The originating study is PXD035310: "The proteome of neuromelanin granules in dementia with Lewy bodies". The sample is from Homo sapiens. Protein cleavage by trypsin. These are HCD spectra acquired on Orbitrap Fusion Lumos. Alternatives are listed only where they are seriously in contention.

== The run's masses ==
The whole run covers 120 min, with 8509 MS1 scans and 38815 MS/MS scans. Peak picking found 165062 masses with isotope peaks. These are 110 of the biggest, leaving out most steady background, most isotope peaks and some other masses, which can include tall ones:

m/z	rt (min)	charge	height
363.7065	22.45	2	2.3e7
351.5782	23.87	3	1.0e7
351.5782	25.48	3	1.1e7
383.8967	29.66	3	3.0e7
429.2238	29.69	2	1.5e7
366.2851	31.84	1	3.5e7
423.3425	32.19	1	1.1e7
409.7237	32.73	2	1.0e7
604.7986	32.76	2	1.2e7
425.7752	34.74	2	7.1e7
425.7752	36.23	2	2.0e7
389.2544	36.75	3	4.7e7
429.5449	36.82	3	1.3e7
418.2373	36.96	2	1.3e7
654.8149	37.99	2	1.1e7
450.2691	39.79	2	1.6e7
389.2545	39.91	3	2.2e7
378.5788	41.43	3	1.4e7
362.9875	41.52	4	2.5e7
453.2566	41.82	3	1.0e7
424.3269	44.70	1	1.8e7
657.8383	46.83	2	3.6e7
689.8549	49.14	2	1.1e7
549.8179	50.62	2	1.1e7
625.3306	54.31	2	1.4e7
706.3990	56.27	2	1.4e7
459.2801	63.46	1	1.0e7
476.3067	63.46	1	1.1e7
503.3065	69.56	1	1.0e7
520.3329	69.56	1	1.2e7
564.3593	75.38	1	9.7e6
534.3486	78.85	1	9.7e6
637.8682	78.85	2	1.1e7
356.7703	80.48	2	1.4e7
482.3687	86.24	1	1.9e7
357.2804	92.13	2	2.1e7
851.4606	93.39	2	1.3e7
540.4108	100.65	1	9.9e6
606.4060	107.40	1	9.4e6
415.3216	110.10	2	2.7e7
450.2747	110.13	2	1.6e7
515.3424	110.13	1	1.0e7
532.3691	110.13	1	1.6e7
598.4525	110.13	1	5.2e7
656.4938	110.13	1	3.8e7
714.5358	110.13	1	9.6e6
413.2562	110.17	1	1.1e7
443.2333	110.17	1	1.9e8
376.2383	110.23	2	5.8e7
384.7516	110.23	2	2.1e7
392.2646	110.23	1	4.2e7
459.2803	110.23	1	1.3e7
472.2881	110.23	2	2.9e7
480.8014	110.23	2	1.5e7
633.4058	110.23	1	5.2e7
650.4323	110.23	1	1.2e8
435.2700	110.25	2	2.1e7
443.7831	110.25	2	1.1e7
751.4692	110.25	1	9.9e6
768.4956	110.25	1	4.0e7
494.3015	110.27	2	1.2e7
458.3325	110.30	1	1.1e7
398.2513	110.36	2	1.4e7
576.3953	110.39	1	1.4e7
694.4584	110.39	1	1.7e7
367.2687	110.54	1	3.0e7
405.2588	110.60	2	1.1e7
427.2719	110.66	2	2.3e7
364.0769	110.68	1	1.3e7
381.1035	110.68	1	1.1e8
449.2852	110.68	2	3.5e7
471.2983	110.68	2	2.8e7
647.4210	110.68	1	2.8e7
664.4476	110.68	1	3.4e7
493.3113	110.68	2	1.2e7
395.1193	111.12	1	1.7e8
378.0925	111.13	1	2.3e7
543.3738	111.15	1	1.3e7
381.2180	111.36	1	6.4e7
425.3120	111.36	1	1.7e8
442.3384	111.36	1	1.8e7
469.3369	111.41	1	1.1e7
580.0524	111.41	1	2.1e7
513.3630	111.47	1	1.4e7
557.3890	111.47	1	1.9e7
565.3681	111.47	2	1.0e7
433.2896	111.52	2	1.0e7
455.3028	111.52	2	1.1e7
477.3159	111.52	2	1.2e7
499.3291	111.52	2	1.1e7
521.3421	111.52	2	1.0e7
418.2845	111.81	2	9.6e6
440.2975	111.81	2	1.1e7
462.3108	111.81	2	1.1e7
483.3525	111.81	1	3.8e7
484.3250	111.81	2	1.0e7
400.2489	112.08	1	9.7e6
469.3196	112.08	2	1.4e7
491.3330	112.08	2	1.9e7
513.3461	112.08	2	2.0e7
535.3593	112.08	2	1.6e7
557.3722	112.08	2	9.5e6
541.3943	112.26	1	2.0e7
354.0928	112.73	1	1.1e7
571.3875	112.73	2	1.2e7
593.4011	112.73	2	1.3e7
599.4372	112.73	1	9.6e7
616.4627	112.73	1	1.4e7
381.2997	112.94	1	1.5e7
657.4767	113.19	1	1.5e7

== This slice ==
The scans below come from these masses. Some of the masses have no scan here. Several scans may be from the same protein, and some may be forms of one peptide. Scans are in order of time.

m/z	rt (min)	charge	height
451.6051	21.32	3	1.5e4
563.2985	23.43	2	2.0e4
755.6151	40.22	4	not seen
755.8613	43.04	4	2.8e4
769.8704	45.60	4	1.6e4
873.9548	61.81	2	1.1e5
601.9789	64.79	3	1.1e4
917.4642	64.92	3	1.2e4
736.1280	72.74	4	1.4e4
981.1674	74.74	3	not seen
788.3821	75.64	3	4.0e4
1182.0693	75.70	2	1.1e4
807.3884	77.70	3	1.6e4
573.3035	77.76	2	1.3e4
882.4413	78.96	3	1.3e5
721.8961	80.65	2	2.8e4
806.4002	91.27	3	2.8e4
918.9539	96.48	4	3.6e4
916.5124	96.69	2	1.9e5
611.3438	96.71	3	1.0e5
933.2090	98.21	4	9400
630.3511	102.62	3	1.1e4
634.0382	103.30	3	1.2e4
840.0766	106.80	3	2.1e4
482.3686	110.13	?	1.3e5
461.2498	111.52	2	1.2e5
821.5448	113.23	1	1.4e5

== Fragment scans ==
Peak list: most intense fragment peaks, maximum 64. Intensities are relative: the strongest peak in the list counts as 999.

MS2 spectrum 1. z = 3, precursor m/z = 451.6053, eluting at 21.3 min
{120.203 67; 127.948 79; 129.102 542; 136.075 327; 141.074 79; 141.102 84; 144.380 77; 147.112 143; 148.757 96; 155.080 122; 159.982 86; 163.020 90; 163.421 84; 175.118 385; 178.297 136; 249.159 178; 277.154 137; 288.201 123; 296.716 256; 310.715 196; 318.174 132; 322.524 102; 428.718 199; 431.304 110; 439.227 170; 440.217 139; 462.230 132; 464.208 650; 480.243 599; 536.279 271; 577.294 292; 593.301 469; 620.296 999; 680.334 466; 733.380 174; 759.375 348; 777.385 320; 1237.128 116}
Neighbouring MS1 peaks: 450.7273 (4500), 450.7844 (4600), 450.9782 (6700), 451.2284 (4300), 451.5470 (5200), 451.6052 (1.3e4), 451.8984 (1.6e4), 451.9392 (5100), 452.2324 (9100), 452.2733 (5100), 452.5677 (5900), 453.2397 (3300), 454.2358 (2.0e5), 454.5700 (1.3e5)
Call: KKHLLIGVSSDR
Reliability: 0.90
Marked peaks:
{120.203 67 ?; 127.948 79 ?; 129.102 542 b2^2; 136.075 327 ?; 141.074 79 ?; 141.102 84 ?; 144.380 77 ?; 147.112 143 ?; 148.757 96 ?; 155.080 122 ?; 159.982 86 ?; 163.020 90 ?; 163.421 84 ?; 175.118 385 y1; 178.297 136 ?; 249.159 178 ?; 277.154 137 ?; 288.201 123 ?; 296.716 256 ?; 310.715 196 b5^2; 318.174 132 ?; 322.524 102 ?; 428.718 199 ?; 431.304 110 ?; 439.227 170 ?; 440.217 139 ?; 462.230 132 ?; 464.208 650 y4; 480.243 599 ?; 536.279 271 ?; 577.294 292 ?; 593.301 469 ?; 620.296 999 y6; 680.334 466 ?; 733.380 174 y7; 759.375 348 ?; 777.385 320 ?; 1237.128 116 ?}
Likely co-fragmented peptide: KSTYPPSGPTYR/3 at m/z 451.90, with 439.227 (y3), 480.243 (b4), 536.279 (y4), 577.294 (b5), 593.301 (y5), 680.334 (y6), 777.385 (y7)

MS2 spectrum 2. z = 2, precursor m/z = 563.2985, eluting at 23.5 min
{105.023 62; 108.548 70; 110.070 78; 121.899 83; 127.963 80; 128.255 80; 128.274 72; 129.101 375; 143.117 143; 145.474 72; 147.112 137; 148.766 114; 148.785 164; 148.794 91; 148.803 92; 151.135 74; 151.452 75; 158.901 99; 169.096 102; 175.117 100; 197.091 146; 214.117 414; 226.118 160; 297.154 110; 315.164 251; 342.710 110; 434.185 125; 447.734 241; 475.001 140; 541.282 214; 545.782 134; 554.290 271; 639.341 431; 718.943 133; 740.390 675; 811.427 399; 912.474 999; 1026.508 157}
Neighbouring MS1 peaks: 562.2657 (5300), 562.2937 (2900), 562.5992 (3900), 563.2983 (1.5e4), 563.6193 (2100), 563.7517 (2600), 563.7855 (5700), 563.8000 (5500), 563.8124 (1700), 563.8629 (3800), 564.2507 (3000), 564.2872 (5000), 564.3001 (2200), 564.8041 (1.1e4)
Call: VNTATTTVYR
Reliability: 0.99
Marked peaks:
{105.023 62 ?; 108.548 70 ?; 110.070 78 ?; 121.899 83 ?; 127.963 80 ?; 128.255 80 ?; 128.274 72 ?; 129.101 375 ?; 143.117 143 ?; 145.474 72 ?; 147.112 137 ?; 148.766 114 ?; 148.785 164 ?; 148.794 91 ?; 148.803 92 ?; 151.135 74 ?; 151.452 75 ?; 158.901 99 ?; 169.096 102 ?; 175.117 100 y1; 197.091 146 b2-NH3; 214.117 414 b2; 226.118 160 ?; 297.154 110 b3-H2O; 315.164 251 b3; 342.710 110 ?; 434.185 125 ?; 447.734 241 y8-H2O^2; 475.001 140 ?; 541.282 214 ?; 545.782 134 ?; 554.290 271 precursor-H2O^2; 639.341 431 y5; 718.943 133 ?; 740.390 675 y6; 811.427 399 y7; 912.474 999 y8; 1026.508 157 y9}

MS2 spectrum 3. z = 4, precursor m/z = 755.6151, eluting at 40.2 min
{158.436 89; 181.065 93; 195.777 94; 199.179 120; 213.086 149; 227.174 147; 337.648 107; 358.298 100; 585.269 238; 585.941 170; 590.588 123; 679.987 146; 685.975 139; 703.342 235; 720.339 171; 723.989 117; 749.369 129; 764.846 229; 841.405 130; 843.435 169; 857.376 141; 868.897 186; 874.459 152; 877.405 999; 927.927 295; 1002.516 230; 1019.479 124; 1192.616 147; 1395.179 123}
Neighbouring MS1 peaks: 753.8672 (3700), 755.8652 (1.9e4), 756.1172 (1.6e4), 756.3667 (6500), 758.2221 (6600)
Call: ILQEYQVQYTPQGDSDNGKENQTVHK
Reliability: 0.60
Also possible: something else (0.40)
Marked peaks:
{158.436 89 ?; 181.065 93 ?; 195.777 94 ?; 199.179 120 a2; 213.086 149 ?; 227.174 147 b2; 337.648 107 ?; 358.298 100 ?; 585.269 238 y16^3; 585.941 170 ?; 590.588 123 ?; 679.987 146 ?; 685.975 139 ?; 703.342 235 ?; 720.339 171 ?; 723.989 117 ?; 749.369 129 ?; 764.846 229 y14^2; 841.405 130 ?; 843.435 169 ?; 857.376 141 ?; 868.897 186 y16-NH3^2; 874.459 152 b7; 877.405 999 y16^2; 927.927 295 y17^2; 1002.516 230 b8; 1019.479 124 ?; 1192.616 147 ?; 1395.179 123 ?}

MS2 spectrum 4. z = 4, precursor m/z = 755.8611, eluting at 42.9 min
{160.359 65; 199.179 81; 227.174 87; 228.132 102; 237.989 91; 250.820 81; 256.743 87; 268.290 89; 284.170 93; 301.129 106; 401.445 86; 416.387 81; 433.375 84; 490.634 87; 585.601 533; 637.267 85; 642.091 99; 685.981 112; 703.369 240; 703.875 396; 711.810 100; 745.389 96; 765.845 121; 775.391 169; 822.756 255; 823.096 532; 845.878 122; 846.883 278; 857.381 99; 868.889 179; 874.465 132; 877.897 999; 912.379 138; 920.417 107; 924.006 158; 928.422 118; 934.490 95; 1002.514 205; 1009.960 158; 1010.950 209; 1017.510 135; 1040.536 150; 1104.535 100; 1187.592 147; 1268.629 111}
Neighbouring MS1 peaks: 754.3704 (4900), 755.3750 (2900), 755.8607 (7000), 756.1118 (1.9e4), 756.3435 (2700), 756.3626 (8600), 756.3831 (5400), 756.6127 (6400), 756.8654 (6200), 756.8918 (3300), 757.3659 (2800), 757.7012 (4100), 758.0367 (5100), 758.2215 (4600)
Call: ILQEYQVQYTPQGDSDN(deam)GKENQTVHK
Reliability: 0.80
Also possible: something else (0.20)
Marked peaks:
{160.359 65 ?; 199.179 81 a2; 227.174 87 b2; 228.132 102 ?; 237.989 91 ?; 250.820 81 ?; 256.743 87 ?; 268.290 89 ?; 284.170 93 y2; 301.129 106 ?; 401.445 86 ?; 416.387 81 ?; 433.375 84 ?; 490.634 87 ?; 585.601 533 y16^3; 637.267 85 ?; 642.091 99 ?; 685.981 112 ?; 703.369 240 ?; 703.875 396 ?; 711.810 100 ?; 745.389 96 ?; 765.845 121 ?; 775.391 169 b6; 822.756 255 ?; 823.096 532 ?; 845.878 122 ?; 846.883 278 ?; 857.381 99 ?; 868.889 179 y16-H2O^2; 874.465 132 b7; 877.897 999 y16^2; 912.379 138 ?; 920.417 107 ?; 924.006 158 ?; 928.422 118 y17^2; 934.490 95 ?; 1002.514 205 b8; 1009.960 158 y18^2; 1010.950 209 ?; 1017.510 135 ?; 1040.536 150 y9; 1104.535 100 ?; 1187.592 147 ?; 1268.629 111 ?}

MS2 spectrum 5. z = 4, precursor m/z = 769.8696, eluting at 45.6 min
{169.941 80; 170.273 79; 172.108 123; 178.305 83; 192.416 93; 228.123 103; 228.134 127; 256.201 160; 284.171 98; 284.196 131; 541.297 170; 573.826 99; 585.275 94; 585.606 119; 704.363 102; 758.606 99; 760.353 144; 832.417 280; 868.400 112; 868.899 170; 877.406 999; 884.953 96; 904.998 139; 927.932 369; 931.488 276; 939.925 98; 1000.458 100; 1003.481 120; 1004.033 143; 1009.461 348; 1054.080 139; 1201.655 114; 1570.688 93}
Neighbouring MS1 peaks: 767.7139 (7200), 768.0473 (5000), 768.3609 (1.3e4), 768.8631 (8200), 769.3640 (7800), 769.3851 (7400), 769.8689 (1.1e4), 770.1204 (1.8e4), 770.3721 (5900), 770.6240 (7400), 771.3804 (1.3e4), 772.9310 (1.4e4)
Call: (cam)-ILQEYQVQYTPQGDSDNGKENQTVHK
Reliability: 0.40
Also possible: something else (0.60)
Marked peaks:
{169.941 80 ?; 170.273 79 ?; 172.108 123 ?; 178.305 83 ?; 192.416 93 ?; 228.123 103 ?; 228.134 127 internal QV; 256.201 160 a2; 284.171 98 y2; 284.196 131 b2; 541.297 170 b4; 573.826 99 ?; 585.275 94 y16^3; 585.606 119 y16^3 13C; 704.363 102 b5; 758.606 99 ?; 760.353 144 ?; 832.417 280 b6; 868.400 112 y16-H2O^2; 868.899 170 y16-NH3^2; 877.406 999 y16^2; 884.953 96 ?; 904.998 139 ?; 927.932 369 y17^2; 931.488 276 b7; 939.925 98 ?; 1000.458 100 y18-H2O^2; 1003.481 120 ?; 1004.033 143 ?; 1009.461 348 y18^2; 1054.080 139 ?; 1201.655 114 ?; 1570.688 93 ?}

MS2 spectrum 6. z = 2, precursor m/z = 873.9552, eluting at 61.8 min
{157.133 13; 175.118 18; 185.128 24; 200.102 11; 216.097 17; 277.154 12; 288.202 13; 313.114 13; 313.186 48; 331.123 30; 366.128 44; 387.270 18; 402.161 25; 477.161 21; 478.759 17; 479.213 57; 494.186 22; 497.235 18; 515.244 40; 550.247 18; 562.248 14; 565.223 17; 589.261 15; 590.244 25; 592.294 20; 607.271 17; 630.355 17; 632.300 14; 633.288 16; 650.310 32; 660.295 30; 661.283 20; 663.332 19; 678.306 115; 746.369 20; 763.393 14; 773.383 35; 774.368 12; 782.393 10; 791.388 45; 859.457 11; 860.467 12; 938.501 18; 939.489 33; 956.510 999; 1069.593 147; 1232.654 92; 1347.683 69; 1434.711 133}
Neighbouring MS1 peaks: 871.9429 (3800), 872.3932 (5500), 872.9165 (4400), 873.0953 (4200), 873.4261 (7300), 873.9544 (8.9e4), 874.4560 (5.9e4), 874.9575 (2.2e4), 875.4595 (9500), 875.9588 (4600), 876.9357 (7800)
Call: IAQSDYIPTQQDVLR
Reliability: 0.99
Marked peaks:
{157.133 13 a2; 175.118 18 y1; 185.128 24 b2; 200.102 11 internal AQ; 216.097 17 internal QS; 277.154 12 internal YI; 288.202 13 y2; 313.114 13 internal QSD-H2O; 313.186 48 b3; 331.123 30 internal QSD; 366.128 44 internal SDY; 387.270 18 y3; 402.161 25 internal AQSD; 477.161 21 ?; 478.759 17 y8^2; 479.213 57 internal SDYI; 494.186 22 internal QSDY; 497.235 18 b5-H2O; 515.244 40 b5; 550.247 18 ?; 562.248 14 ?; 565.223 17 ?; 589.261 15 ?; 590.244 25 ?; 592.294 20 ?; 607.271 17 ?; 630.355 17 y5; 632.300 14 ?; 633.288 16 ?; 650.310 32 a6; 660.295 30 b6-H2O; 661.283 20 b6-NH3; 663.332 19 ?; 678.306 115 b6; 746.369 20 ?; 763.393 14 a7; 773.383 35 b7-H2O; 774.368 12 b7-NH3; 782.393 10 ?; 791.388 45 b7; 859.457 11 y7; 860.467 12 ?; 938.501 18 y8-H2O; 939.489 33 y8-NH3; 956.510 999 y8; 1069.593 147 y9; 1232.654 92 y10; 1347.683 69 y11; 1434.711 133 y12}

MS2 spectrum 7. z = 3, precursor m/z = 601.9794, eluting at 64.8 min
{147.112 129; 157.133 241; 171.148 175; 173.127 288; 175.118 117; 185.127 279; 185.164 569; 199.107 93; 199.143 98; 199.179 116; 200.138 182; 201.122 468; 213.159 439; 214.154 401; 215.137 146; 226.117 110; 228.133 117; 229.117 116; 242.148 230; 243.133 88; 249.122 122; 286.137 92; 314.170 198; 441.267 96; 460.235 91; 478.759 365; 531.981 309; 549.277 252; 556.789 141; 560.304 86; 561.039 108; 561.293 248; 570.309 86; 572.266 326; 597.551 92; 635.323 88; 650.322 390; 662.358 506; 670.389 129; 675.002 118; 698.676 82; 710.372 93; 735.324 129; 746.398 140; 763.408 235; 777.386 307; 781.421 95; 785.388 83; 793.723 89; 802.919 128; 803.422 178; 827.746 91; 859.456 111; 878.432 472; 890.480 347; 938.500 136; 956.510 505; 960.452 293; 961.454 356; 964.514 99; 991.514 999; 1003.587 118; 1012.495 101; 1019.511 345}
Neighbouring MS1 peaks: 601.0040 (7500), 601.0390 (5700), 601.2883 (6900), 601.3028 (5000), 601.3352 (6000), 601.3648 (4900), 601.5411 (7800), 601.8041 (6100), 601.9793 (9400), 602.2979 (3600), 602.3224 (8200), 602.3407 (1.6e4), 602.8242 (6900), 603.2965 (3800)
Call: (cam)-IAQSDYIPTQQDVLR
Reliability: 0.25
Also possible: IAQSD(cam)YIPTQQDVLR (0.05); something else (0.70)
These differ only in where the modification sits.
Marked peaks, assuming the first:
{147.112 129 ?; 157.133 241 ?; 171.148 175 ?; 173.127 288 ?; 175.118 117 y1; 185.127 279 ?; 185.164 569 ?; 199.107 93 ?; 199.143 98 ?; 199.179 116 ?; 200.138 182 ?; 201.122 468 ?; 213.159 439 ?; 214.154 401 a2; 215.137 146 ?; 226.117 110 ?; 228.133 117 ?; 229.117 116 ?; 242.148 230 b2; 243.133 88 ?; 249.122 122 ?; 286.137 92 ?; 314.170 198 ?; 441.267 96 ?; 460.235 91 ?; 478.759 365 y8^2; 531.981 309 ?; 549.277 252 ?; 556.789 141 ?; 560.304 86 ?; 561.039 108 ?; 561.293 248 ?; 570.309 86 ?; 572.266 326 b5; 597.551 92 ?; 635.323 88 ?; 650.322 390 ?; 662.358 506 ?; 670.389 129 ?; 675.002 118 ?; 698.676 82 ?; 710.372 93 ?; 735.324 129 b6; 746.398 140 ?; 763.408 235 ?; 777.386 307 ?; 781.421 95 ?; 785.388 83 ?; 793.723 89 ?; 802.919 128 ?; 803.422 178 ?; 827.746 91 ?; 859.456 111 y7; 878.432 472 ?; 890.480 347 ?; 938.500 136 y8-H2O; 956.510 505 y8; 960.452 293 ?; 961.454 356 ?; 964.514 99 ?; 991.514 999 ?; 1003.587 118 ?; 1012.495 101 ?; 1019.511 345 ?}

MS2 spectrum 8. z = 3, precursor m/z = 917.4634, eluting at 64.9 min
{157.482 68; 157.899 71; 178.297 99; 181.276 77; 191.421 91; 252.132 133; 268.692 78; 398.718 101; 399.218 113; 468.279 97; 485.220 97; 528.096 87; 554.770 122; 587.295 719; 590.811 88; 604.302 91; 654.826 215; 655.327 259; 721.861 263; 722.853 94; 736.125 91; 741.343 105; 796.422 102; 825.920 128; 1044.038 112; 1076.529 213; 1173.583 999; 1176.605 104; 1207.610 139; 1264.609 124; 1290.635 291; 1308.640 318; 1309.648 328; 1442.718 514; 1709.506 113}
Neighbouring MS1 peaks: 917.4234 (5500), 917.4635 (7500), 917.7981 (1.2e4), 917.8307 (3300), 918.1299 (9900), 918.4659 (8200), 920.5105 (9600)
Call: none found

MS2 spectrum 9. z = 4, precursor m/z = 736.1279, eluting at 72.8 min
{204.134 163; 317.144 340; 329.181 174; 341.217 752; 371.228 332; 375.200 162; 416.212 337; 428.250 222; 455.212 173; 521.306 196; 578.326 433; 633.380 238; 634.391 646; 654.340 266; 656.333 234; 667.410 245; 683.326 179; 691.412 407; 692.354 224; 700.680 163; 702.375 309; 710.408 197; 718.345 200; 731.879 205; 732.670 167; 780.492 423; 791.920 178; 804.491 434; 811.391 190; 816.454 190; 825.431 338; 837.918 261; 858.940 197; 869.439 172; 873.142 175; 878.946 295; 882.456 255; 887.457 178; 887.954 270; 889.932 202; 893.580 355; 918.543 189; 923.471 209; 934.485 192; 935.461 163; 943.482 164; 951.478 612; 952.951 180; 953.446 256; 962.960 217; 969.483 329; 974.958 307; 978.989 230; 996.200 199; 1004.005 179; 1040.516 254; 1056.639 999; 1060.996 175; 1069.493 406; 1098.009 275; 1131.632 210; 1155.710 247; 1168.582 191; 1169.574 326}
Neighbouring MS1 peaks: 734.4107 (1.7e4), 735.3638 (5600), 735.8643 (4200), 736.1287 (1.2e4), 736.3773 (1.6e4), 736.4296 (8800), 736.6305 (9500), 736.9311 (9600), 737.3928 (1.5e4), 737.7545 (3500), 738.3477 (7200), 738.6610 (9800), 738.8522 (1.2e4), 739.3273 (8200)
Call: KIEPELDGSAQVTSH(cam)DASTNGLINFIK
Reliability: 0.40
Also possible: KIEPELDGSAQVTSHD(cam)ASTNGLINFIK (0.15); something else (0.45)
These differ only in where the modification sits.
Marked peaks, assuming the first:
{204.134 163 y3^2; 317.144 340 ?; 329.181 174 internal QVT; 341.217 752 internal LIN; 371.228 332 b3; 375.200 162 internal INF; 416.212 337 internal QVTS; 428.250 222 ?; 455.212 173 internal PELD; 521.306 196 y4; 578.326 433 ?; 633.380 238 ?; 634.391 646 y5; 654.340 266 ?; 656.333 234 ?; 667.410 245 ?; 683.326 179 ?; 691.412 407 ?; 692.354 224 ?; 700.680 163 ?; 702.375 309 ?; 710.408 197 b6; 718.345 200 ?; 731.879 205 precursor-NH3^4; 732.670 167 ?; 780.492 423 ?; 791.920 178 ?; 804.491 434 y7; 811.391 190 ?; 816.454 190 ?; 825.431 338 b7; 837.918 261 y15^2; 858.940 197 ?; 869.439 172 ?; 873.142 175 ?; 878.946 295 y16-NH3^2; 882.456 255 b8; 887.457 178 y16^2; 887.954 270 y16^2 13C; 889.932 202 ?; 893.580 355 ?; 918.543 189 y8; 923.471 209 ?; 934.485 192 ?; 935.461 163 ?; 943.482 164 ?; 951.478 612 y17^2; 952.951 180 b18-H2O^2; 953.446 256 b18-NH3^2; 962.960 217 ?; 969.483 329 b9; 974.958 307 ?; 978.989 230 ?; 996.200 199 ?; 1004.005 179 ?; 1040.516 254 b10; 1056.639 999 ?; 1060.996 175 b20-NH3^2; 1069.493 406 b20^2; 1098.009 275 b21^2; 1131.632 210 ?; 1155.710 247 ?; 1168.582 191 b11; 1169.574 326 ?}

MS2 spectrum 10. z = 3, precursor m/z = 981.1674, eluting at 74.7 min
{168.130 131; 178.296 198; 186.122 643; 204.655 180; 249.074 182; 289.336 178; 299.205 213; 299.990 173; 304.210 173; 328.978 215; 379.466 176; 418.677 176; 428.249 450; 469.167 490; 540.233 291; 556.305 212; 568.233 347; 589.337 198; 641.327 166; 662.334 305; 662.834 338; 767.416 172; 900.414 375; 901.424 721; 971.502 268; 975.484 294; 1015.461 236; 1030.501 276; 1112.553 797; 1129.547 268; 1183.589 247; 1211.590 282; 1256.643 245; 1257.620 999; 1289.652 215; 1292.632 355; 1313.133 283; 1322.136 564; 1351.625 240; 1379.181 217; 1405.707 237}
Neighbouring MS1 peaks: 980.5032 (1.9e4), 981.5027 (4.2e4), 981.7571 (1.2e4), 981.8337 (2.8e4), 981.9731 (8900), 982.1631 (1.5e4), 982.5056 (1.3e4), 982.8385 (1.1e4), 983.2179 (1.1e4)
Call: (cam)-KIEPELDGSAQVTSHDASTNGLINFIK
Reliability: 0.25
Also possible: K(cam)IEPELDGSAQVTSHDASTNGLINFIK (0.10); something else (0.65)
These differ only in where the modification sits.
Marked peaks, assuming the first:
{168.130 131 ?; 178.296 198 ?; 186.122 643 b1; 204.655 180 ?; 249.074 182 ?; 289.336 178 ?; 299.205 213 b2; 299.990 173 ?; 304.210 173 ?; 328.978 215 ?; 379.466 176 ?; 418.677 176 ?; 428.249 450 b3; 469.167 490 ?; 540.233 291 ?; 556.305 212 ?; 568.233 347 ?; 589.337 198 y11^2; 641.327 166 ?; 662.334 305 ?; 662.834 338 b12^2; 767.416 172 b6; 900.414 375 ?; 901.424 721 ?; 971.502 268 ?; 975.484 294 precursor-NH3^3; 1015.461 236 ?; 1030.501 276 y20^2; 1112.553 797 ?; 1129.547 268 ?; 1183.589 247 ?; 1211.590 282 ?; 1256.643 245 ?; 1257.620 999 y24^2; 1289.652 215 ?; 1292.632 355 ?; 1313.133 283 y25-H2O^2; 1322.136 564 y25^2; 1351.625 240 ?; 1379.181 217 ?; 1405.707 237 ?}

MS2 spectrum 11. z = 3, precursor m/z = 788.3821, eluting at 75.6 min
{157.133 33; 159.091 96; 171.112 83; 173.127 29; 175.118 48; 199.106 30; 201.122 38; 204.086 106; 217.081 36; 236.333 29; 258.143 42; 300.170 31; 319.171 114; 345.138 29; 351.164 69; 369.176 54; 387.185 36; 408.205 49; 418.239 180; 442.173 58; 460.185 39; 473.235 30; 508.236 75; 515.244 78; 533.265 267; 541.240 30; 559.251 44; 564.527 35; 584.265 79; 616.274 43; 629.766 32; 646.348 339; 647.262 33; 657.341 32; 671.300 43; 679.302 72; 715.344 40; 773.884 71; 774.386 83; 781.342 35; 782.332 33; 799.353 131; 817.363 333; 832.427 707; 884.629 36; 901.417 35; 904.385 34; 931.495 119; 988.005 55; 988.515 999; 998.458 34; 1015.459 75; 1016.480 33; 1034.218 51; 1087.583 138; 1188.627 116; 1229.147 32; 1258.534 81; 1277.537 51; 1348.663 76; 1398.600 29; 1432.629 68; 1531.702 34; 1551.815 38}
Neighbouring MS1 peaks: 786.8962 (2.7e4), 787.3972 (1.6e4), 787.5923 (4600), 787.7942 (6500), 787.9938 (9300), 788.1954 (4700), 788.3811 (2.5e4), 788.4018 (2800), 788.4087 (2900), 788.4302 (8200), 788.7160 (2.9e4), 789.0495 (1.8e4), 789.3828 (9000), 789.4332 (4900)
Call: VASEQSSQPTC(cam)TVGVWIDVGSR
Reliability: 0.99
Marked peaks:
{157.133 33 ?; 159.091 96 immonium W; 171.112 83 b2; 173.127 29 internal TV-CO; 175.118 48 y1; 199.106 30 internal PT; 201.122 38 internal TV; 204.086 106 ?; 217.081 36 internal SE; 236.333 29 ?; 258.143 42 b3; 300.170 31 internal WI; 319.171 114 y3; 345.138 29 internal SEQ; 351.164 69 ?; 369.176 54 b4-H2O; 387.185 36 b4; 408.205 49 y7-NH3^2; 418.239 180 y4; 442.173 58 ?; 460.185 39 internal PTC(cam)T; 473.235 30 ?; 508.236 75 ?; 515.244 78 b5; 533.265 267 y5; 541.240 30 ?; 559.251 44 internal PTC(cam)TV; 564.527 35 ?; 584.265 79 b6-H2O; 616.274 43 internal PTC(cam)TVG; 629.766 32 ?; 646.348 339 y6; 647.262 33 ?; 657.341 32 ?; 671.300 43 b7-H2O; 679.302 72 ?; 715.344 40 ?; 773.884 71 y14^2; 774.386 83 y14^2 13C; 781.342 35 ?; 782.332 33 ?; 799.353 131 b8-H2O; 817.363 333 b8; 832.427 707 y7; 884.629 36 ?; 901.417 35 ?; 904.385 34 ?; 931.495 119 y8; 988.005 55 ?; 988.515 999 y9; 998.458 34 ?; 1015.459 75 b10; 1016.480 33 ?; 1034.218 51 ?; 1087.583 138 y10; 1188.627 116 y11; 1229.147 32 ?; 1258.534 81 b12-H2O; 1277.537 51 ?; 1348.663 76 y12; 1398.600 29 ?; 1432.629 68 b14; 1531.702 34 b15; 1551.815 38 ?}

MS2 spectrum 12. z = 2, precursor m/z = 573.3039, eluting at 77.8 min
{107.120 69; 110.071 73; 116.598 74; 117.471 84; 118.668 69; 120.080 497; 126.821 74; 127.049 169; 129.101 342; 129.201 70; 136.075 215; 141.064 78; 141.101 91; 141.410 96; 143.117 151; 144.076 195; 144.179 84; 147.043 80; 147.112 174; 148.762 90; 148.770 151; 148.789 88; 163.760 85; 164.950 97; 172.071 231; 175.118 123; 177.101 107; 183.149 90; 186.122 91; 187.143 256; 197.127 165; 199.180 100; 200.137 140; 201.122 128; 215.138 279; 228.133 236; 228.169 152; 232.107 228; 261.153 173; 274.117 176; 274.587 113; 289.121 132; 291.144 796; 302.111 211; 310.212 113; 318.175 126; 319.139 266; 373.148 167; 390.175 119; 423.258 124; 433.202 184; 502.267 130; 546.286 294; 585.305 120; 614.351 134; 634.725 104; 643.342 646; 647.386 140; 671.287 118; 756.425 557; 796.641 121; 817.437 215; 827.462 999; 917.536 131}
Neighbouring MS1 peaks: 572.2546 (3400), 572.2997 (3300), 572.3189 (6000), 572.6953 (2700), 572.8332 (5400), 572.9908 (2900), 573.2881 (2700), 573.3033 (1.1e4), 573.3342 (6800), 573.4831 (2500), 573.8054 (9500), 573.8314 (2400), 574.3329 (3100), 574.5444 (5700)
Call: (cam)-NFAIGYYLK
Reliability: 0.70
Also possible: something else (0.30)
Marked peaks:
{107.120 69 ?; 110.071 73 ?; 116.598 74 ?; 117.471 84 ?; 118.668 69 ?; 120.080 497 immonium F; 126.821 74 ?; 127.049 169 ?; 129.101 342 y1-H2O; 129.201 70 ?; 136.075 215 immonium Y; 141.064 78 ?; 141.101 91 ?; 141.410 96 ?; 143.117 151 ?; 144.076 195 a1; 144.179 84 ?; 147.043 80 ?; 147.112 174 y1; 148.762 90 ?; 148.770 151 ?; 148.789 88 ?; 163.760 85 ?; 164.950 97 ?; 172.071 231 b1; 175.118 123 ?; 177.101 107 ?; 183.149 90 ?; 186.122 91 ?; 187.143 256 ?; 197.127 165 ?; 199.180 100 ?; 200.137 140 ?; 201.122 128 ?; 215.138 279 ?; 228.133 236 ?; 228.169 152 ?; 232.107 228 ?; 261.153 173 ?; 274.117 176 ?; 274.587 113 ?; 289.121 132 ?; 291.144 796 a2; 302.111 211 b2-NH3; 310.212 113 ?; 318.175 126 ?; 319.139 266 b2; 373.148 167 b3-NH3; 390.175 119 b3; 423.258 124 y3; 433.202 184 ?; 502.267 130 ?; 546.286 294 ?; 585.305 120 ?; 614.351 134 ?; 634.725 104 ?; 643.342 646 y5; 647.386 140 ?; 671.287 118 ?; 756.425 557 y6; 796.641 121 ?; 817.437 215 ?; 827.462 999 y7; 917.536 131 ?}

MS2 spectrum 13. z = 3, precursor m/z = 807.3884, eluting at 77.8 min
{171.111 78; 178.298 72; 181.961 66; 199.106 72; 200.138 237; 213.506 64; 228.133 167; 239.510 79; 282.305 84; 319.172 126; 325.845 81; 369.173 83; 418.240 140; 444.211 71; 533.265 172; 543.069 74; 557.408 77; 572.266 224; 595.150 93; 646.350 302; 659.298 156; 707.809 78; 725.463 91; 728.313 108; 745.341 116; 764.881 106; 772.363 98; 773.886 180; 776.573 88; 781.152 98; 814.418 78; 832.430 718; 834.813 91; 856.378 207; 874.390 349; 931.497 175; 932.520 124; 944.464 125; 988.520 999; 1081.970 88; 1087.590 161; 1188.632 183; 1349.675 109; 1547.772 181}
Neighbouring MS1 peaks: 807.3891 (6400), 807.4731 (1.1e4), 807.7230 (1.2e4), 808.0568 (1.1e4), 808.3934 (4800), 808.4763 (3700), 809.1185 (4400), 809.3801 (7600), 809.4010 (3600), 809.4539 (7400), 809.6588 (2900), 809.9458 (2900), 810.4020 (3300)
Against scan 11, the neutral mass is about 57.02 Da heavier. Recurring here: scan 11's y5, y6, y7, y8, y9, y10, y11 and y14^2. Moved by the same mass: scan 11's b2 to 228.133, b4 to 444.211, b5 to 572.266, b8 to 874.390.
Call: (cam)-VASEQSSQPTC(cam)TVGVWIDVGSR
Reliability: 0.70
Also possible: something else (0.30)
Marked peaks:
{171.111 78 internal PT-CO; 178.298 72 ?; 181.961 66 ?; 199.106 72 internal PT; 200.138 237 a2; 213.506 64 ?; 228.133 167 b2; 239.510 79 ?; 282.305 84 ?; 319.172 126 y3; 325.845 81 ?; 369.173 83 ?; 418.240 140 y4; 444.211 71 b4; 533.265 172 y5; 543.069 74 ?; 557.408 77 ?; 572.266 224 b5; 595.150 93 ?; 646.350 302 y6; 659.298 156 b6; 707.809 78 ?; 725.463 91 ?; 728.313 108 b7-H2O; 745.341 116 ?; 764.881 106 y14-H2O^2; 772.363 98 ?; 773.886 180 y14^2; 776.573 88 ?; 781.152 98 ?; 814.418 78 y7-H2O; 832.430 718 y7; 834.813 91 ?; 856.378 207 b8-H2O; 874.390 349 b8; 931.497 175 y8; 932.520 124 ?; 944.464 125 ?; 988.520 999 y9; 1081.970 88 ?; 1087.590 161 y10; 1188.632 183 y11; 1349.675 109 ?; 1547.772 181 ?}

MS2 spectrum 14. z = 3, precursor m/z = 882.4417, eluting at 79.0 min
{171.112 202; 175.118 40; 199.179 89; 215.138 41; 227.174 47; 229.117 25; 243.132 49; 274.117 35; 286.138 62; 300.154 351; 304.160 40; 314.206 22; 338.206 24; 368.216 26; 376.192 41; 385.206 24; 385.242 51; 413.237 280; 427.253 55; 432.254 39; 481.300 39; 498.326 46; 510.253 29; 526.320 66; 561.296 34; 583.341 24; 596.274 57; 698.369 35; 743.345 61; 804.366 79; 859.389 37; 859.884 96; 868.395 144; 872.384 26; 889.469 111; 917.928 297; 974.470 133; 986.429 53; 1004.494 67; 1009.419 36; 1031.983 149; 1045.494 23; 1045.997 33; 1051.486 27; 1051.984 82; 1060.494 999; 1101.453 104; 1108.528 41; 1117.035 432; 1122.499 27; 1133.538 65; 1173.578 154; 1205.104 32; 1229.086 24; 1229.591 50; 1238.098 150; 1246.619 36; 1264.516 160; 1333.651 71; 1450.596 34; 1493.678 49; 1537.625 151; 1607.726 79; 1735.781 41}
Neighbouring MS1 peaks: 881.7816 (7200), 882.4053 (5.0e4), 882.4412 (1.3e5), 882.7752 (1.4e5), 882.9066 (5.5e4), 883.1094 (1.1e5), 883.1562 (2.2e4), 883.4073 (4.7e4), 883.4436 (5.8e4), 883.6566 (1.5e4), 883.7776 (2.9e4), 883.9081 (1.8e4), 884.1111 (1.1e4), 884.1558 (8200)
Call: AVELLGDIVQNC(cam)SLEDSQIEKER
Reliability: 0.99
Marked peaks:
{171.112 202 b2; 175.118 40 y1; 199.179 89 ?; 215.138 41 internal EL-CO; 227.174 47 ?; 229.117 25 internal VE; 243.132 49 internal EL; 274.117 35 ?; 286.138 62 internal LGD; 300.154 351 b3; 304.160 40 y2; 314.206 22 ?; 338.206 24 ?; 368.216 26 ?; 376.192 41 ?; 385.206 24 internal GDIV; 385.242 51 a4; 413.237 280 b4; 427.253 55 ?; 432.254 39 y3; 481.300 39 ?; 498.326 46 a5; 510.253 29 ?; 526.320 66 b5; 561.296 34 y4; 583.341 24 b6; 596.274 57 ?; 698.369 35 b7; 743.345 61 ?; 804.366 79 y13^2; 859.389 37 y14-H2O^2; 859.884 96 y14-NH3^2; 868.395 144 y14^2; 872.384 26 ?; 889.469 111 y7; 917.928 297 y15^2; 974.470 133 y16^2; 986.429 53 ?; 1004.494 67 y8; 1009.419 36 ?; 1031.983 149 y17^2; 1045.494 23 ?; 1045.997 33 ?; 1051.486 27 y18-H2O^2; 1051.984 82 y18-NH3^2; 1060.494 999 y18^2; 1101.453 104 ?; 1108.528 41 y19-NH3^2; 1117.035 432 y19^2; 1122.499 27 ?; 1133.538 65 y9; 1173.578 154 y20^2; 1205.104 32 ?; 1229.086 24 y21-H2O^2; 1229.591 50 y10-NH3; 1238.098 150 y21^2; 1246.619 36 y10; 1264.516 160 ?; 1333.651 71 y11; 1450.596 34 ?; 1493.678 49 y12; 1537.625 151 ?; 1607.726 79 y13; 1735.781 41 y14}
Likely co-fragmented peptide: LISWYDNEFGYSNR/2 at m/z 882.41, with 227.174 (b2), 314.206 (b3), 376.192 (y3), 596.274 (y5), 743.345 (y6), 872.384 (y7), 986.429 (y8), 1101.453 (y9), 1264.516 (y10), 1450.596 (y11), 1537.625 (y12)

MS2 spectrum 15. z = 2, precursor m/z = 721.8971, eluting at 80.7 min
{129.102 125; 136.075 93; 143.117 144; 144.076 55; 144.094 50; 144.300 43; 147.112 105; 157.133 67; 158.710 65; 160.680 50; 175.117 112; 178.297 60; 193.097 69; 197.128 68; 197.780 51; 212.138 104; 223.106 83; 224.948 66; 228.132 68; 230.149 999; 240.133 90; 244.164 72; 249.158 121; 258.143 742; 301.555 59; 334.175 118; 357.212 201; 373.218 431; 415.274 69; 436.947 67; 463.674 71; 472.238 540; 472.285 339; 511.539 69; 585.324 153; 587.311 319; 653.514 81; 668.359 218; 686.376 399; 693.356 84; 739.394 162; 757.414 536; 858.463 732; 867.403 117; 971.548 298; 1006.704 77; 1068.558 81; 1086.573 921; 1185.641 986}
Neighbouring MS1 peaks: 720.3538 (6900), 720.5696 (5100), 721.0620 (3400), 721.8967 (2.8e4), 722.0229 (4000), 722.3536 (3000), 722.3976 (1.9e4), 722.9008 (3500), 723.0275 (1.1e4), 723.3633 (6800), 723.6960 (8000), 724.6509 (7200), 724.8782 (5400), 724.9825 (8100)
Call: (cam)-SLVDLTAVDVPTR
Reliability: 0.70
Also possible: something else (0.30)
Marked peaks:
{129.102 125 ?; 136.075 93 ?; 143.117 144 ?; 144.076 55 ?; 144.094 50 ?; 144.300 43 ?; 147.112 105 ?; 157.133 67 ?; 158.710 65 ?; 160.680 50 ?; 175.117 112 y1; 178.297 60 ?; 193.097 69 ?; 197.128 68 internal VP; 197.780 51 ?; 212.138 104 ?; 223.106 83 ?; 224.948 66 ?; 228.132 68 ?; 230.149 999 a2; 240.133 90 b2-H2O; 244.164 72 ?; 249.158 121 ?; 258.143 742 b2; 301.555 59 ?; 334.175 118 ?; 357.212 201 b3; 373.218 431 y3; 415.274 69 ?; 436.947 67 ?; 463.674 71 ?; 472.238 540 b4; 472.285 339 y4; 511.539 69 ?; 585.324 153 b5; 587.311 319 y5; 653.514 81 ?; 668.359 218 b6-H2O; 686.376 399 ?; 693.356 84 ?; 739.394 162 b7-H2O; 757.414 536 ?; 858.463 732 y8; 867.403 117 ?; 971.548 298 y9; 1006.704 77 ?; 1068.558 81 y10-H2O; 1086.573 921 y10; 1185.641 986 y11}

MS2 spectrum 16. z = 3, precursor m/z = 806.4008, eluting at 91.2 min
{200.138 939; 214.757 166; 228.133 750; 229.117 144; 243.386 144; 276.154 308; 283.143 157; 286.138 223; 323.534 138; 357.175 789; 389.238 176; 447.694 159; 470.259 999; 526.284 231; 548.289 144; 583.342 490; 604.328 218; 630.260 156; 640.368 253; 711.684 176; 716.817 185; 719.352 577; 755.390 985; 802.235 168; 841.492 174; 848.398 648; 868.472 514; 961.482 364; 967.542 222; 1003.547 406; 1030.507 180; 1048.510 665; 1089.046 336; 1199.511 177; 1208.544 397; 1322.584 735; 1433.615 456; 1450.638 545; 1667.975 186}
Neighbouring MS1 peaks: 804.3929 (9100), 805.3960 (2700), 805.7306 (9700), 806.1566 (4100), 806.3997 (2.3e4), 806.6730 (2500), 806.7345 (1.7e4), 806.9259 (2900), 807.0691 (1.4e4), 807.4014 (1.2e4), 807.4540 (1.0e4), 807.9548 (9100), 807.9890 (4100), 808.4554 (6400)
Call: (cam)-AVELLGDIVQNC(cam)SLEDSQIEK
Reliability: 0.70
Also possible: something else (0.30)
Marked peaks:
{200.138 939 a2; 214.757 166 ?; 228.133 750 b2; 229.117 144 internal VE; 243.386 144 ?; 276.154 308 y2; 283.143 157 ?; 286.138 223 internal LGD; 323.534 138 ?; 357.175 789 b3; 389.238 176 y3; 447.694 159 ?; 470.259 999 b4; 526.284 231 ?; 548.289 144 ?; 583.342 490 b5; 604.328 218 y5; 630.260 156 ?; 640.368 253 b6; 711.684 176 ?; 716.817 185 y12-H2O^2; 719.352 577 y6; 755.390 985 b7; 802.235 168 ?; 841.492 174 ?; 848.398 648 y7; 868.472 514 b8; 961.482 364 y8; 967.542 222 b9; 1003.547 406 ?; 1030.507 180 y9-H2O; 1048.510 665 y9; 1089.046 336 ?; 1199.511 177 ?; 1208.544 397 y10; 1322.584 735 y11; 1433.615 456 y12-NH3; 1450.638 545 y12; 1667.975 186 ?}

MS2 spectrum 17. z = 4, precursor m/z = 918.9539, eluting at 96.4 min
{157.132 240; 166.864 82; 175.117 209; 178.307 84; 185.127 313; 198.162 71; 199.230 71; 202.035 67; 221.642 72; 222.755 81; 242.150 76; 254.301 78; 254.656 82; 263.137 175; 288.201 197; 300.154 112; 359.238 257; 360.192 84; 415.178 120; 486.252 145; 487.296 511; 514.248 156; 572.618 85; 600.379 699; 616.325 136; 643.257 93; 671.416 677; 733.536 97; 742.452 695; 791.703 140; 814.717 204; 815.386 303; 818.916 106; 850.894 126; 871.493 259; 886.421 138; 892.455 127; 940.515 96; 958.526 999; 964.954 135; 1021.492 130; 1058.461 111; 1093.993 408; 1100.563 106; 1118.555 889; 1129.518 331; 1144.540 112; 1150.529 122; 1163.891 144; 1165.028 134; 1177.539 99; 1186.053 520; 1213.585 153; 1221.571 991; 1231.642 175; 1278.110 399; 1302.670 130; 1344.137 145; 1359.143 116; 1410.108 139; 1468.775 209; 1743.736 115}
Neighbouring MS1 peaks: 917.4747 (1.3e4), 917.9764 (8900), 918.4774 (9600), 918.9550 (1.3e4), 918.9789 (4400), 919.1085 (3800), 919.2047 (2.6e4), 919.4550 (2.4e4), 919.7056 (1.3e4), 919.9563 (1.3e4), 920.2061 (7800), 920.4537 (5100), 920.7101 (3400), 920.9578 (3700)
Call: LADDVDLEQVANETHGHVGADLAALC(cam)SEAALQAIR
Reliability: 0.99
Marked peaks:
{157.132 240 a2; 166.864 82 ?; 175.117 209 y1; 178.307 84 ?; 185.127 313 b2; 198.162 71 ?; 199.230 71 ?; 202.035 67 ?; 221.642 72 ?; 222.755 81 ?; 242.150 76 internal LQ; 254.301 78 ?; 254.656 82 ?; 263.137 175 ?; 288.201 197 y2; 300.154 112 b3; 359.238 257 y3; 360.192 84 ?; 415.178 120 b4; 486.252 145 a5; 487.296 511 y4; 514.248 156 b5; 572.618 85 ?; 600.379 699 y5; 616.325 136 y11^2; 643.257 93 ?; 671.416 677 y6; 733.536 97 ?; 742.452 695 y7; 791.703 140 ?; 814.717 204 b24^3; 815.386 303 ?; 818.916 106 ?; 850.894 126 ?; 871.493 259 y8; 886.421 138 ?; 892.455 127 ?; 940.515 96 y9-H2O; 958.526 999 y9; 964.954 135 ?; 1021.492 130 ?; 1058.461 111 ?; 1093.993 408 b21^2; 1100.563 106 ?; 1118.555 889 y10; 1129.518 331 ?; 1144.540 112 ?; 1150.529 122 b22^2; 1163.891 144 ?; 1165.028 134 ?; 1177.539 99 b23-NH3^2; 1186.053 520 b23^2; 1213.585 153 ?; 1221.571 991 b24^2; 1231.642 175 y11; 1278.110 399 b25^2; 1302.670 130 y12; 1344.137 145 ?; 1359.143 116 ?; 1410.108 139 ?; 1468.775 209 y14-H2O; 1743.736 115 ?}

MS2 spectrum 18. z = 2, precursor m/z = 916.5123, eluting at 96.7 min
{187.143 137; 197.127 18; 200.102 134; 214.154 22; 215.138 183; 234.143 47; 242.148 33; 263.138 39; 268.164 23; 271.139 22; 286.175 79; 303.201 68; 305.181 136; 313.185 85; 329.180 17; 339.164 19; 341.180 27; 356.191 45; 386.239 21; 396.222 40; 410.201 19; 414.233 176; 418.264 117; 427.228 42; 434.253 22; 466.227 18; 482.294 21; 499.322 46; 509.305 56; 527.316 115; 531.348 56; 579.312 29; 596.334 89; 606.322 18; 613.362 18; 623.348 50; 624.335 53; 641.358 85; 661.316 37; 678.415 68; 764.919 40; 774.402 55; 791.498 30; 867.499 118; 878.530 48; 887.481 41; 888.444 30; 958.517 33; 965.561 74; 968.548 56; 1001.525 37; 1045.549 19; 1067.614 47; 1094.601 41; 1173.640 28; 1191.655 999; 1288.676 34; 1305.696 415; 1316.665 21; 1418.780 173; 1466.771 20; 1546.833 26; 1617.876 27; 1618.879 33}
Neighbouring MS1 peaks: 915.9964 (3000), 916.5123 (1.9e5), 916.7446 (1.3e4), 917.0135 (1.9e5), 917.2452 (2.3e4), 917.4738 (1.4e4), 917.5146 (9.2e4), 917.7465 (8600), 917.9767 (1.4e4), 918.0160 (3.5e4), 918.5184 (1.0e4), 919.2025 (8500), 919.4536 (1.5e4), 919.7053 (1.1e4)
Call: TLAQLNPESSLFIIASK
Reliability: 0.99
Marked peaks:
{187.143 137 a2; 197.127 18 b2-H2O; 200.102 134 internal AQ; 214.154 22 internal QL-CO; 215.138 183 b2; 234.143 47 y2; 242.148 33 internal QL; 263.138 39 ?; 268.164 23 b3-H2O; 271.139 22 ?; 286.175 79 b3; 303.201 68 ?; 305.181 136 y3; 313.185 85 internal LAQ; 329.180 17 ?; 339.164 19 ?; 341.180 27 ?; 356.191 45 internal QLN; 386.239 21 a4; 396.222 40 b4-H2O; 410.201 19 ?; 414.233 176 b4; 418.264 117 y4; 427.228 42 internal AQLN; 434.253 22 ?; 466.227 18 ?; 482.294 21 ?; 499.322 46 a5; 509.305 56 b5-H2O; 527.316 115 b5; 531.348 56 y5; 579.312 29 ?; 596.334 89 y11^2; 606.322 18 ?; 613.362 18 a6; 623.348 50 b6-H2O; 624.335 53 b6-NH3; 641.358 85 b6; 661.316 37 internal PESSLF; 678.415 68 y6; 764.919 40 y14-H2O^2; 774.402 55 ?; 791.498 30 y7; 867.499 118 ?; 878.530 48 y8; 887.481 41 ?; 888.444 30 ?; 958.517 33 ?; 965.561 74 y9; 968.548 56 ?; 1001.525 37 ?; 1045.549 19 ?; 1067.614 47 ?; 1094.601 41 y10; 1173.640 28 y11-H2O; 1191.655 999 y11; 1288.676 34 y12-NH3; 1305.696 415 y12; 1316.665 21 ?; 1418.780 173 y13; 1466.771 20 ?; 1546.833 26 y14; 1617.876 27 y15; 1618.879 33 y15 13C}

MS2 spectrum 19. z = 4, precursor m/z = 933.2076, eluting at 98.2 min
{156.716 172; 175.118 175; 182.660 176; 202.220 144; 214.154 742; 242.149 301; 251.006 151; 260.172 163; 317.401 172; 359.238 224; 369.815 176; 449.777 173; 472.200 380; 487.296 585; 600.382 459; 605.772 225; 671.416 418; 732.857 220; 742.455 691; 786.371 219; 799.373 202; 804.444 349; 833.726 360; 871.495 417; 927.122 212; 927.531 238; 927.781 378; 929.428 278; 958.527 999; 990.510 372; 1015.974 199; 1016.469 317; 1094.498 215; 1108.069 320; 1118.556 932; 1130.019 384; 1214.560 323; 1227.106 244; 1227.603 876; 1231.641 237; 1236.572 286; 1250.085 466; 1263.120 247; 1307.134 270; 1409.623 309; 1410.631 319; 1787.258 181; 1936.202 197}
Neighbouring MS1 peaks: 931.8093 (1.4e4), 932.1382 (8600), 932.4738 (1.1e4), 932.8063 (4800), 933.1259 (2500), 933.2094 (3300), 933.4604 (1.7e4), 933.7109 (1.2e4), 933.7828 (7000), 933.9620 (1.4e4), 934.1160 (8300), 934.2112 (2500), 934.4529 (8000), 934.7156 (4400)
Call: (cam)-LADDVDLEQVANETHGHVGADLAALC(cam)SEAALQAIR
Reliability: 0.40
Also possible: something else (0.60)
Marked peaks:
{156.716 172 ?; 175.118 175 y1; 182.660 176 ?; 202.220 144 ?; 214.154 742 a2; 242.149 301 b2; 251.006 151 ?; 260.172 163 ?; 317.401 172 ?; 359.238 224 y3; 369.815 176 ?; 449.777 173 ?; 472.200 380 b4; 487.296 585 y4; 600.382 459 y5; 605.772 225 ?; 671.416 418 y6; 732.857 220 ?; 742.455 691 y7; 786.371 219 b22^3; 799.373 202 b7; 804.444 349 ?; 833.726 360 b24^3; 871.495 417 y8; 927.122 212 ?; 927.531 238 ?; 927.781 378 ?; 929.428 278 ?; 958.527 999 y9; 990.510 372 ?; 1015.974 199 ?; 1016.469 317 ?; 1094.498 215 ?; 1108.069 320 ?; 1118.556 932 y10; 1130.019 384 ?; 1214.560 323 b23^2; 1227.106 244 ?; 1227.603 876 ?; 1231.641 237 y11; 1236.572 286 ?; 1250.085 466 b24^2; 1263.120 247 ?; 1307.134 270 ?; 1409.623 309 ?; 1410.631 319 ?; 1787.258 181 ?; 1936.202 197 ?}

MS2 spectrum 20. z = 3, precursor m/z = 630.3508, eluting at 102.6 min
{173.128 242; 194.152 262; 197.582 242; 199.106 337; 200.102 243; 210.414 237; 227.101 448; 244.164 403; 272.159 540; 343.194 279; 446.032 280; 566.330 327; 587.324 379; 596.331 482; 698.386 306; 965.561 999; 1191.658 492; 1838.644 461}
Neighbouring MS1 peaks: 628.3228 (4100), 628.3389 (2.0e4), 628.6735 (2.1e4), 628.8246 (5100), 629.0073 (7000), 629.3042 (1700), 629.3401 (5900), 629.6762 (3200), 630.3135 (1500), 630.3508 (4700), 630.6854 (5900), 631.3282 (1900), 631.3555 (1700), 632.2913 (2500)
Call: (cam)-TLAQLNPESSLFIIASK
Reliability: 0.35
Also possible: something else (0.65)
Marked peaks:
{173.128 242 ?; 194.152 262 ?; 197.582 242 ?; 199.106 337 internal PE-CO; 200.102 243 internal AQ; 210.414 237 ?; 227.101 448 internal PE; 244.164 403 a2; 272.159 540 b2; 343.194 279 b3; 446.032 280 ?; 566.330 327 b5-H2O; 587.324 379 y11-H2O^2; 596.331 482 y11^2; 698.386 306 b6; 965.561 999 y9; 1191.658 492 y11; 1838.644 461 ?}

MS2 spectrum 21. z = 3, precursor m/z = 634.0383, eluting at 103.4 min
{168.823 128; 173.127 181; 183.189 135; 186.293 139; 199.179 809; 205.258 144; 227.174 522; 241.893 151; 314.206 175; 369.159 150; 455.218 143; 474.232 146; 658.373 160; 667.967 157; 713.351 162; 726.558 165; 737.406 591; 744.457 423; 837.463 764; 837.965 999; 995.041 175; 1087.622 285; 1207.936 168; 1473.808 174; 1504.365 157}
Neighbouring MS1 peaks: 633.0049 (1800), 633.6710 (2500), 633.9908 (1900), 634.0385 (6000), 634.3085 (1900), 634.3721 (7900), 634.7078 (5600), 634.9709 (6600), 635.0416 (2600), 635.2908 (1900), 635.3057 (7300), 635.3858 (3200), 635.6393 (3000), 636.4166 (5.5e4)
Call: ILSISADIETIGEILK(cam)K
Reliability: 0.20
Also possible: ILSISADIETIGE(cam)ILKK (0.15); something else (0.65)
These differ only in where the modification sits.
Marked peaks, assuming the first:
{168.823 128 ?; 173.127 181 ?; 183.189 135 ?; 186.293 139 ?; 199.179 809 a2; 205.258 144 ?; 227.174 522 b2; 241.893 151 ?; 314.206 175 b3; 369.159 150 ?; 455.218 143 ?; 474.232 146 ?; 658.373 160 y11^2; 667.967 157 ?; 713.351 162 ?; 726.558 165 ?; 737.406 591 y13^2; 744.457 423 y6; 837.463 764 y15^2; 837.965 999 y15^2 13C; 995.041 175 ?; 1087.622 285 y9; 1207.936 168 ?; 1473.808 174 y13; 1504.365 157 ?}

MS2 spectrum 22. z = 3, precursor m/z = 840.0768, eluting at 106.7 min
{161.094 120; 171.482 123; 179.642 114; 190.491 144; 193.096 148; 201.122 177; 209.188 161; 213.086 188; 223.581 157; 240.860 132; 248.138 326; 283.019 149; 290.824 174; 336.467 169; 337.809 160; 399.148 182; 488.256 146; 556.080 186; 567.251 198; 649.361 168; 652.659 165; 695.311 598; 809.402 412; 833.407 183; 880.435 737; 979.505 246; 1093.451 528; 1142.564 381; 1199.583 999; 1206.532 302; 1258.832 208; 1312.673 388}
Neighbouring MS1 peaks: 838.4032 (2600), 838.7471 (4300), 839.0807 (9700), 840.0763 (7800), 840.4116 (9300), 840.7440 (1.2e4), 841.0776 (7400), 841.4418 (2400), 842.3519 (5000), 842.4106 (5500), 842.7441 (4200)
Call: (cam)-AFYQQPDADIIGYVASEEAFVK
Reliability: 0.35
Also possible: something else (0.65)
Marked peaks:
{161.094 120 ?; 171.482 123 ?; 179.642 114 ?; 190.491 144 ?; 193.096 148 ?; 201.122 177 ?; 209.188 161 ?; 213.086 188 internal PD; 223.581 157 ?; 240.860 132 ?; 248.138 326 a2; 283.019 149 ?; 290.824 174 ?; 336.467 169 ?; 337.809 160 ?; 399.148 182 internal PDAD; 488.256 146 ?; 556.080 186 ?; 567.251 198 b4; 649.361 168 ?; 652.659 165 ?; 695.311 598 b5; 809.402 412 y7; 833.407 183 ?; 880.435 737 y8; 979.505 246 y9; 1093.451 528 b9; 1142.564 381 y10; 1199.583 999 y11; 1206.532 302 b10; 1258.832 208 ?; 1312.673 388 y12}

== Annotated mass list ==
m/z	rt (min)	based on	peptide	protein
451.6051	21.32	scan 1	KKHLLIGVSSDR	ATP5F1C
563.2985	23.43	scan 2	VNTATTTVYR	TARS3
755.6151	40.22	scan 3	ILQEYQVQYTPQGDSDNGKENQTVHK (uncertain)	GLS, if the peptide is right
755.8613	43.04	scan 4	ILQEYQVQYTPQGDSDN(deam)GKENQTVHK (uncertain)	GLS, if the peptide is right
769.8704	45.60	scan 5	(cam)-ILQEYQVQYTPQGDSDNGKENQTVHK (only a guess)	GLS, if the peptide is right
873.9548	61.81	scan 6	IAQSDYIPTQQDVLR	GNAI2
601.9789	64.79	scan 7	(cam)-IAQSDYIPTQQDVLR (only a guess)	GNAI2, if the peptide is right
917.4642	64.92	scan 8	no label	-
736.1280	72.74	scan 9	KIEPELDGSAQVTSH(cam)DASTNGLINFIK (only a guess)	GPI, if the peptide is right
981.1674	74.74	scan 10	(cam)-KIEPELDGSAQVTSHDASTNGLINFIK (only a guess)	GPI, if the peptide is right
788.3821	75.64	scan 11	VASEQSSQPTC(cam)TVGVWIDVGSR	UQCRC1
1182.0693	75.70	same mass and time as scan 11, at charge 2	VASEQSSQPTC(cam)TVGVWIDVGSR	UQCRC1
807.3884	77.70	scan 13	(cam)-VASEQSSQPTC(cam)TVGVWIDVGSR (uncertain)	UQCRC1, if the peptide is right
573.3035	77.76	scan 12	(cam)-NFAIGYYLK (uncertain)	GLS, if the peptide is right
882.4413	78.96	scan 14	AVELLGDIVQNC(cam)SLEDSQIEKER	UQCRC1
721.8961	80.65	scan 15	(cam)-SLVDLTAVDVPTR (uncertain)	NDUFS3, if the peptide is right
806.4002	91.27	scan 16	(cam)-AVELLGDIVQNC(cam)SLEDSQIEK (uncertain)	UQCRC1, if the peptide is right
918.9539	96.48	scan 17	LADDVDLEQVANETHGHVGADLAALC(cam)SEAALQAIR	VCP
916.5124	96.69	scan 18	TLAQLNPESSLFIIASK	GPI
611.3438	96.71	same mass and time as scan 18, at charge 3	TLAQLNPESSLFIIASK	GPI
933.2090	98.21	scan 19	(cam)-LADDVDLEQVANETHGHVGADLAALC(cam)SEAALQAIR (only a guess)	VCP, if the peptide is right
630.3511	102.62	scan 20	(cam)-TLAQLNPESSLFIIASK (only a guess)	GPI, if the peptide is right
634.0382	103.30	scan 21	ILSISADIETIGEILK(cam)K (only a guess)	HNRNPK, if the peptide is right
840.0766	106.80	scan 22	(cam)-AFYQQPDADIIGYVASEEAFVK (only a guess)	CLTB, if the peptide is right
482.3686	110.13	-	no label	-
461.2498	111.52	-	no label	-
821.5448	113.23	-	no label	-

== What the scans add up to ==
- Scans 11 and 14: 2 peptides of Cytochrome b-c1 complex subunit 1, mitochondrial (UQCRC1, P31930). These scans cover residues 59-80 and 143-165 of its 480 residues. Scans 13 and 16 may belong here too.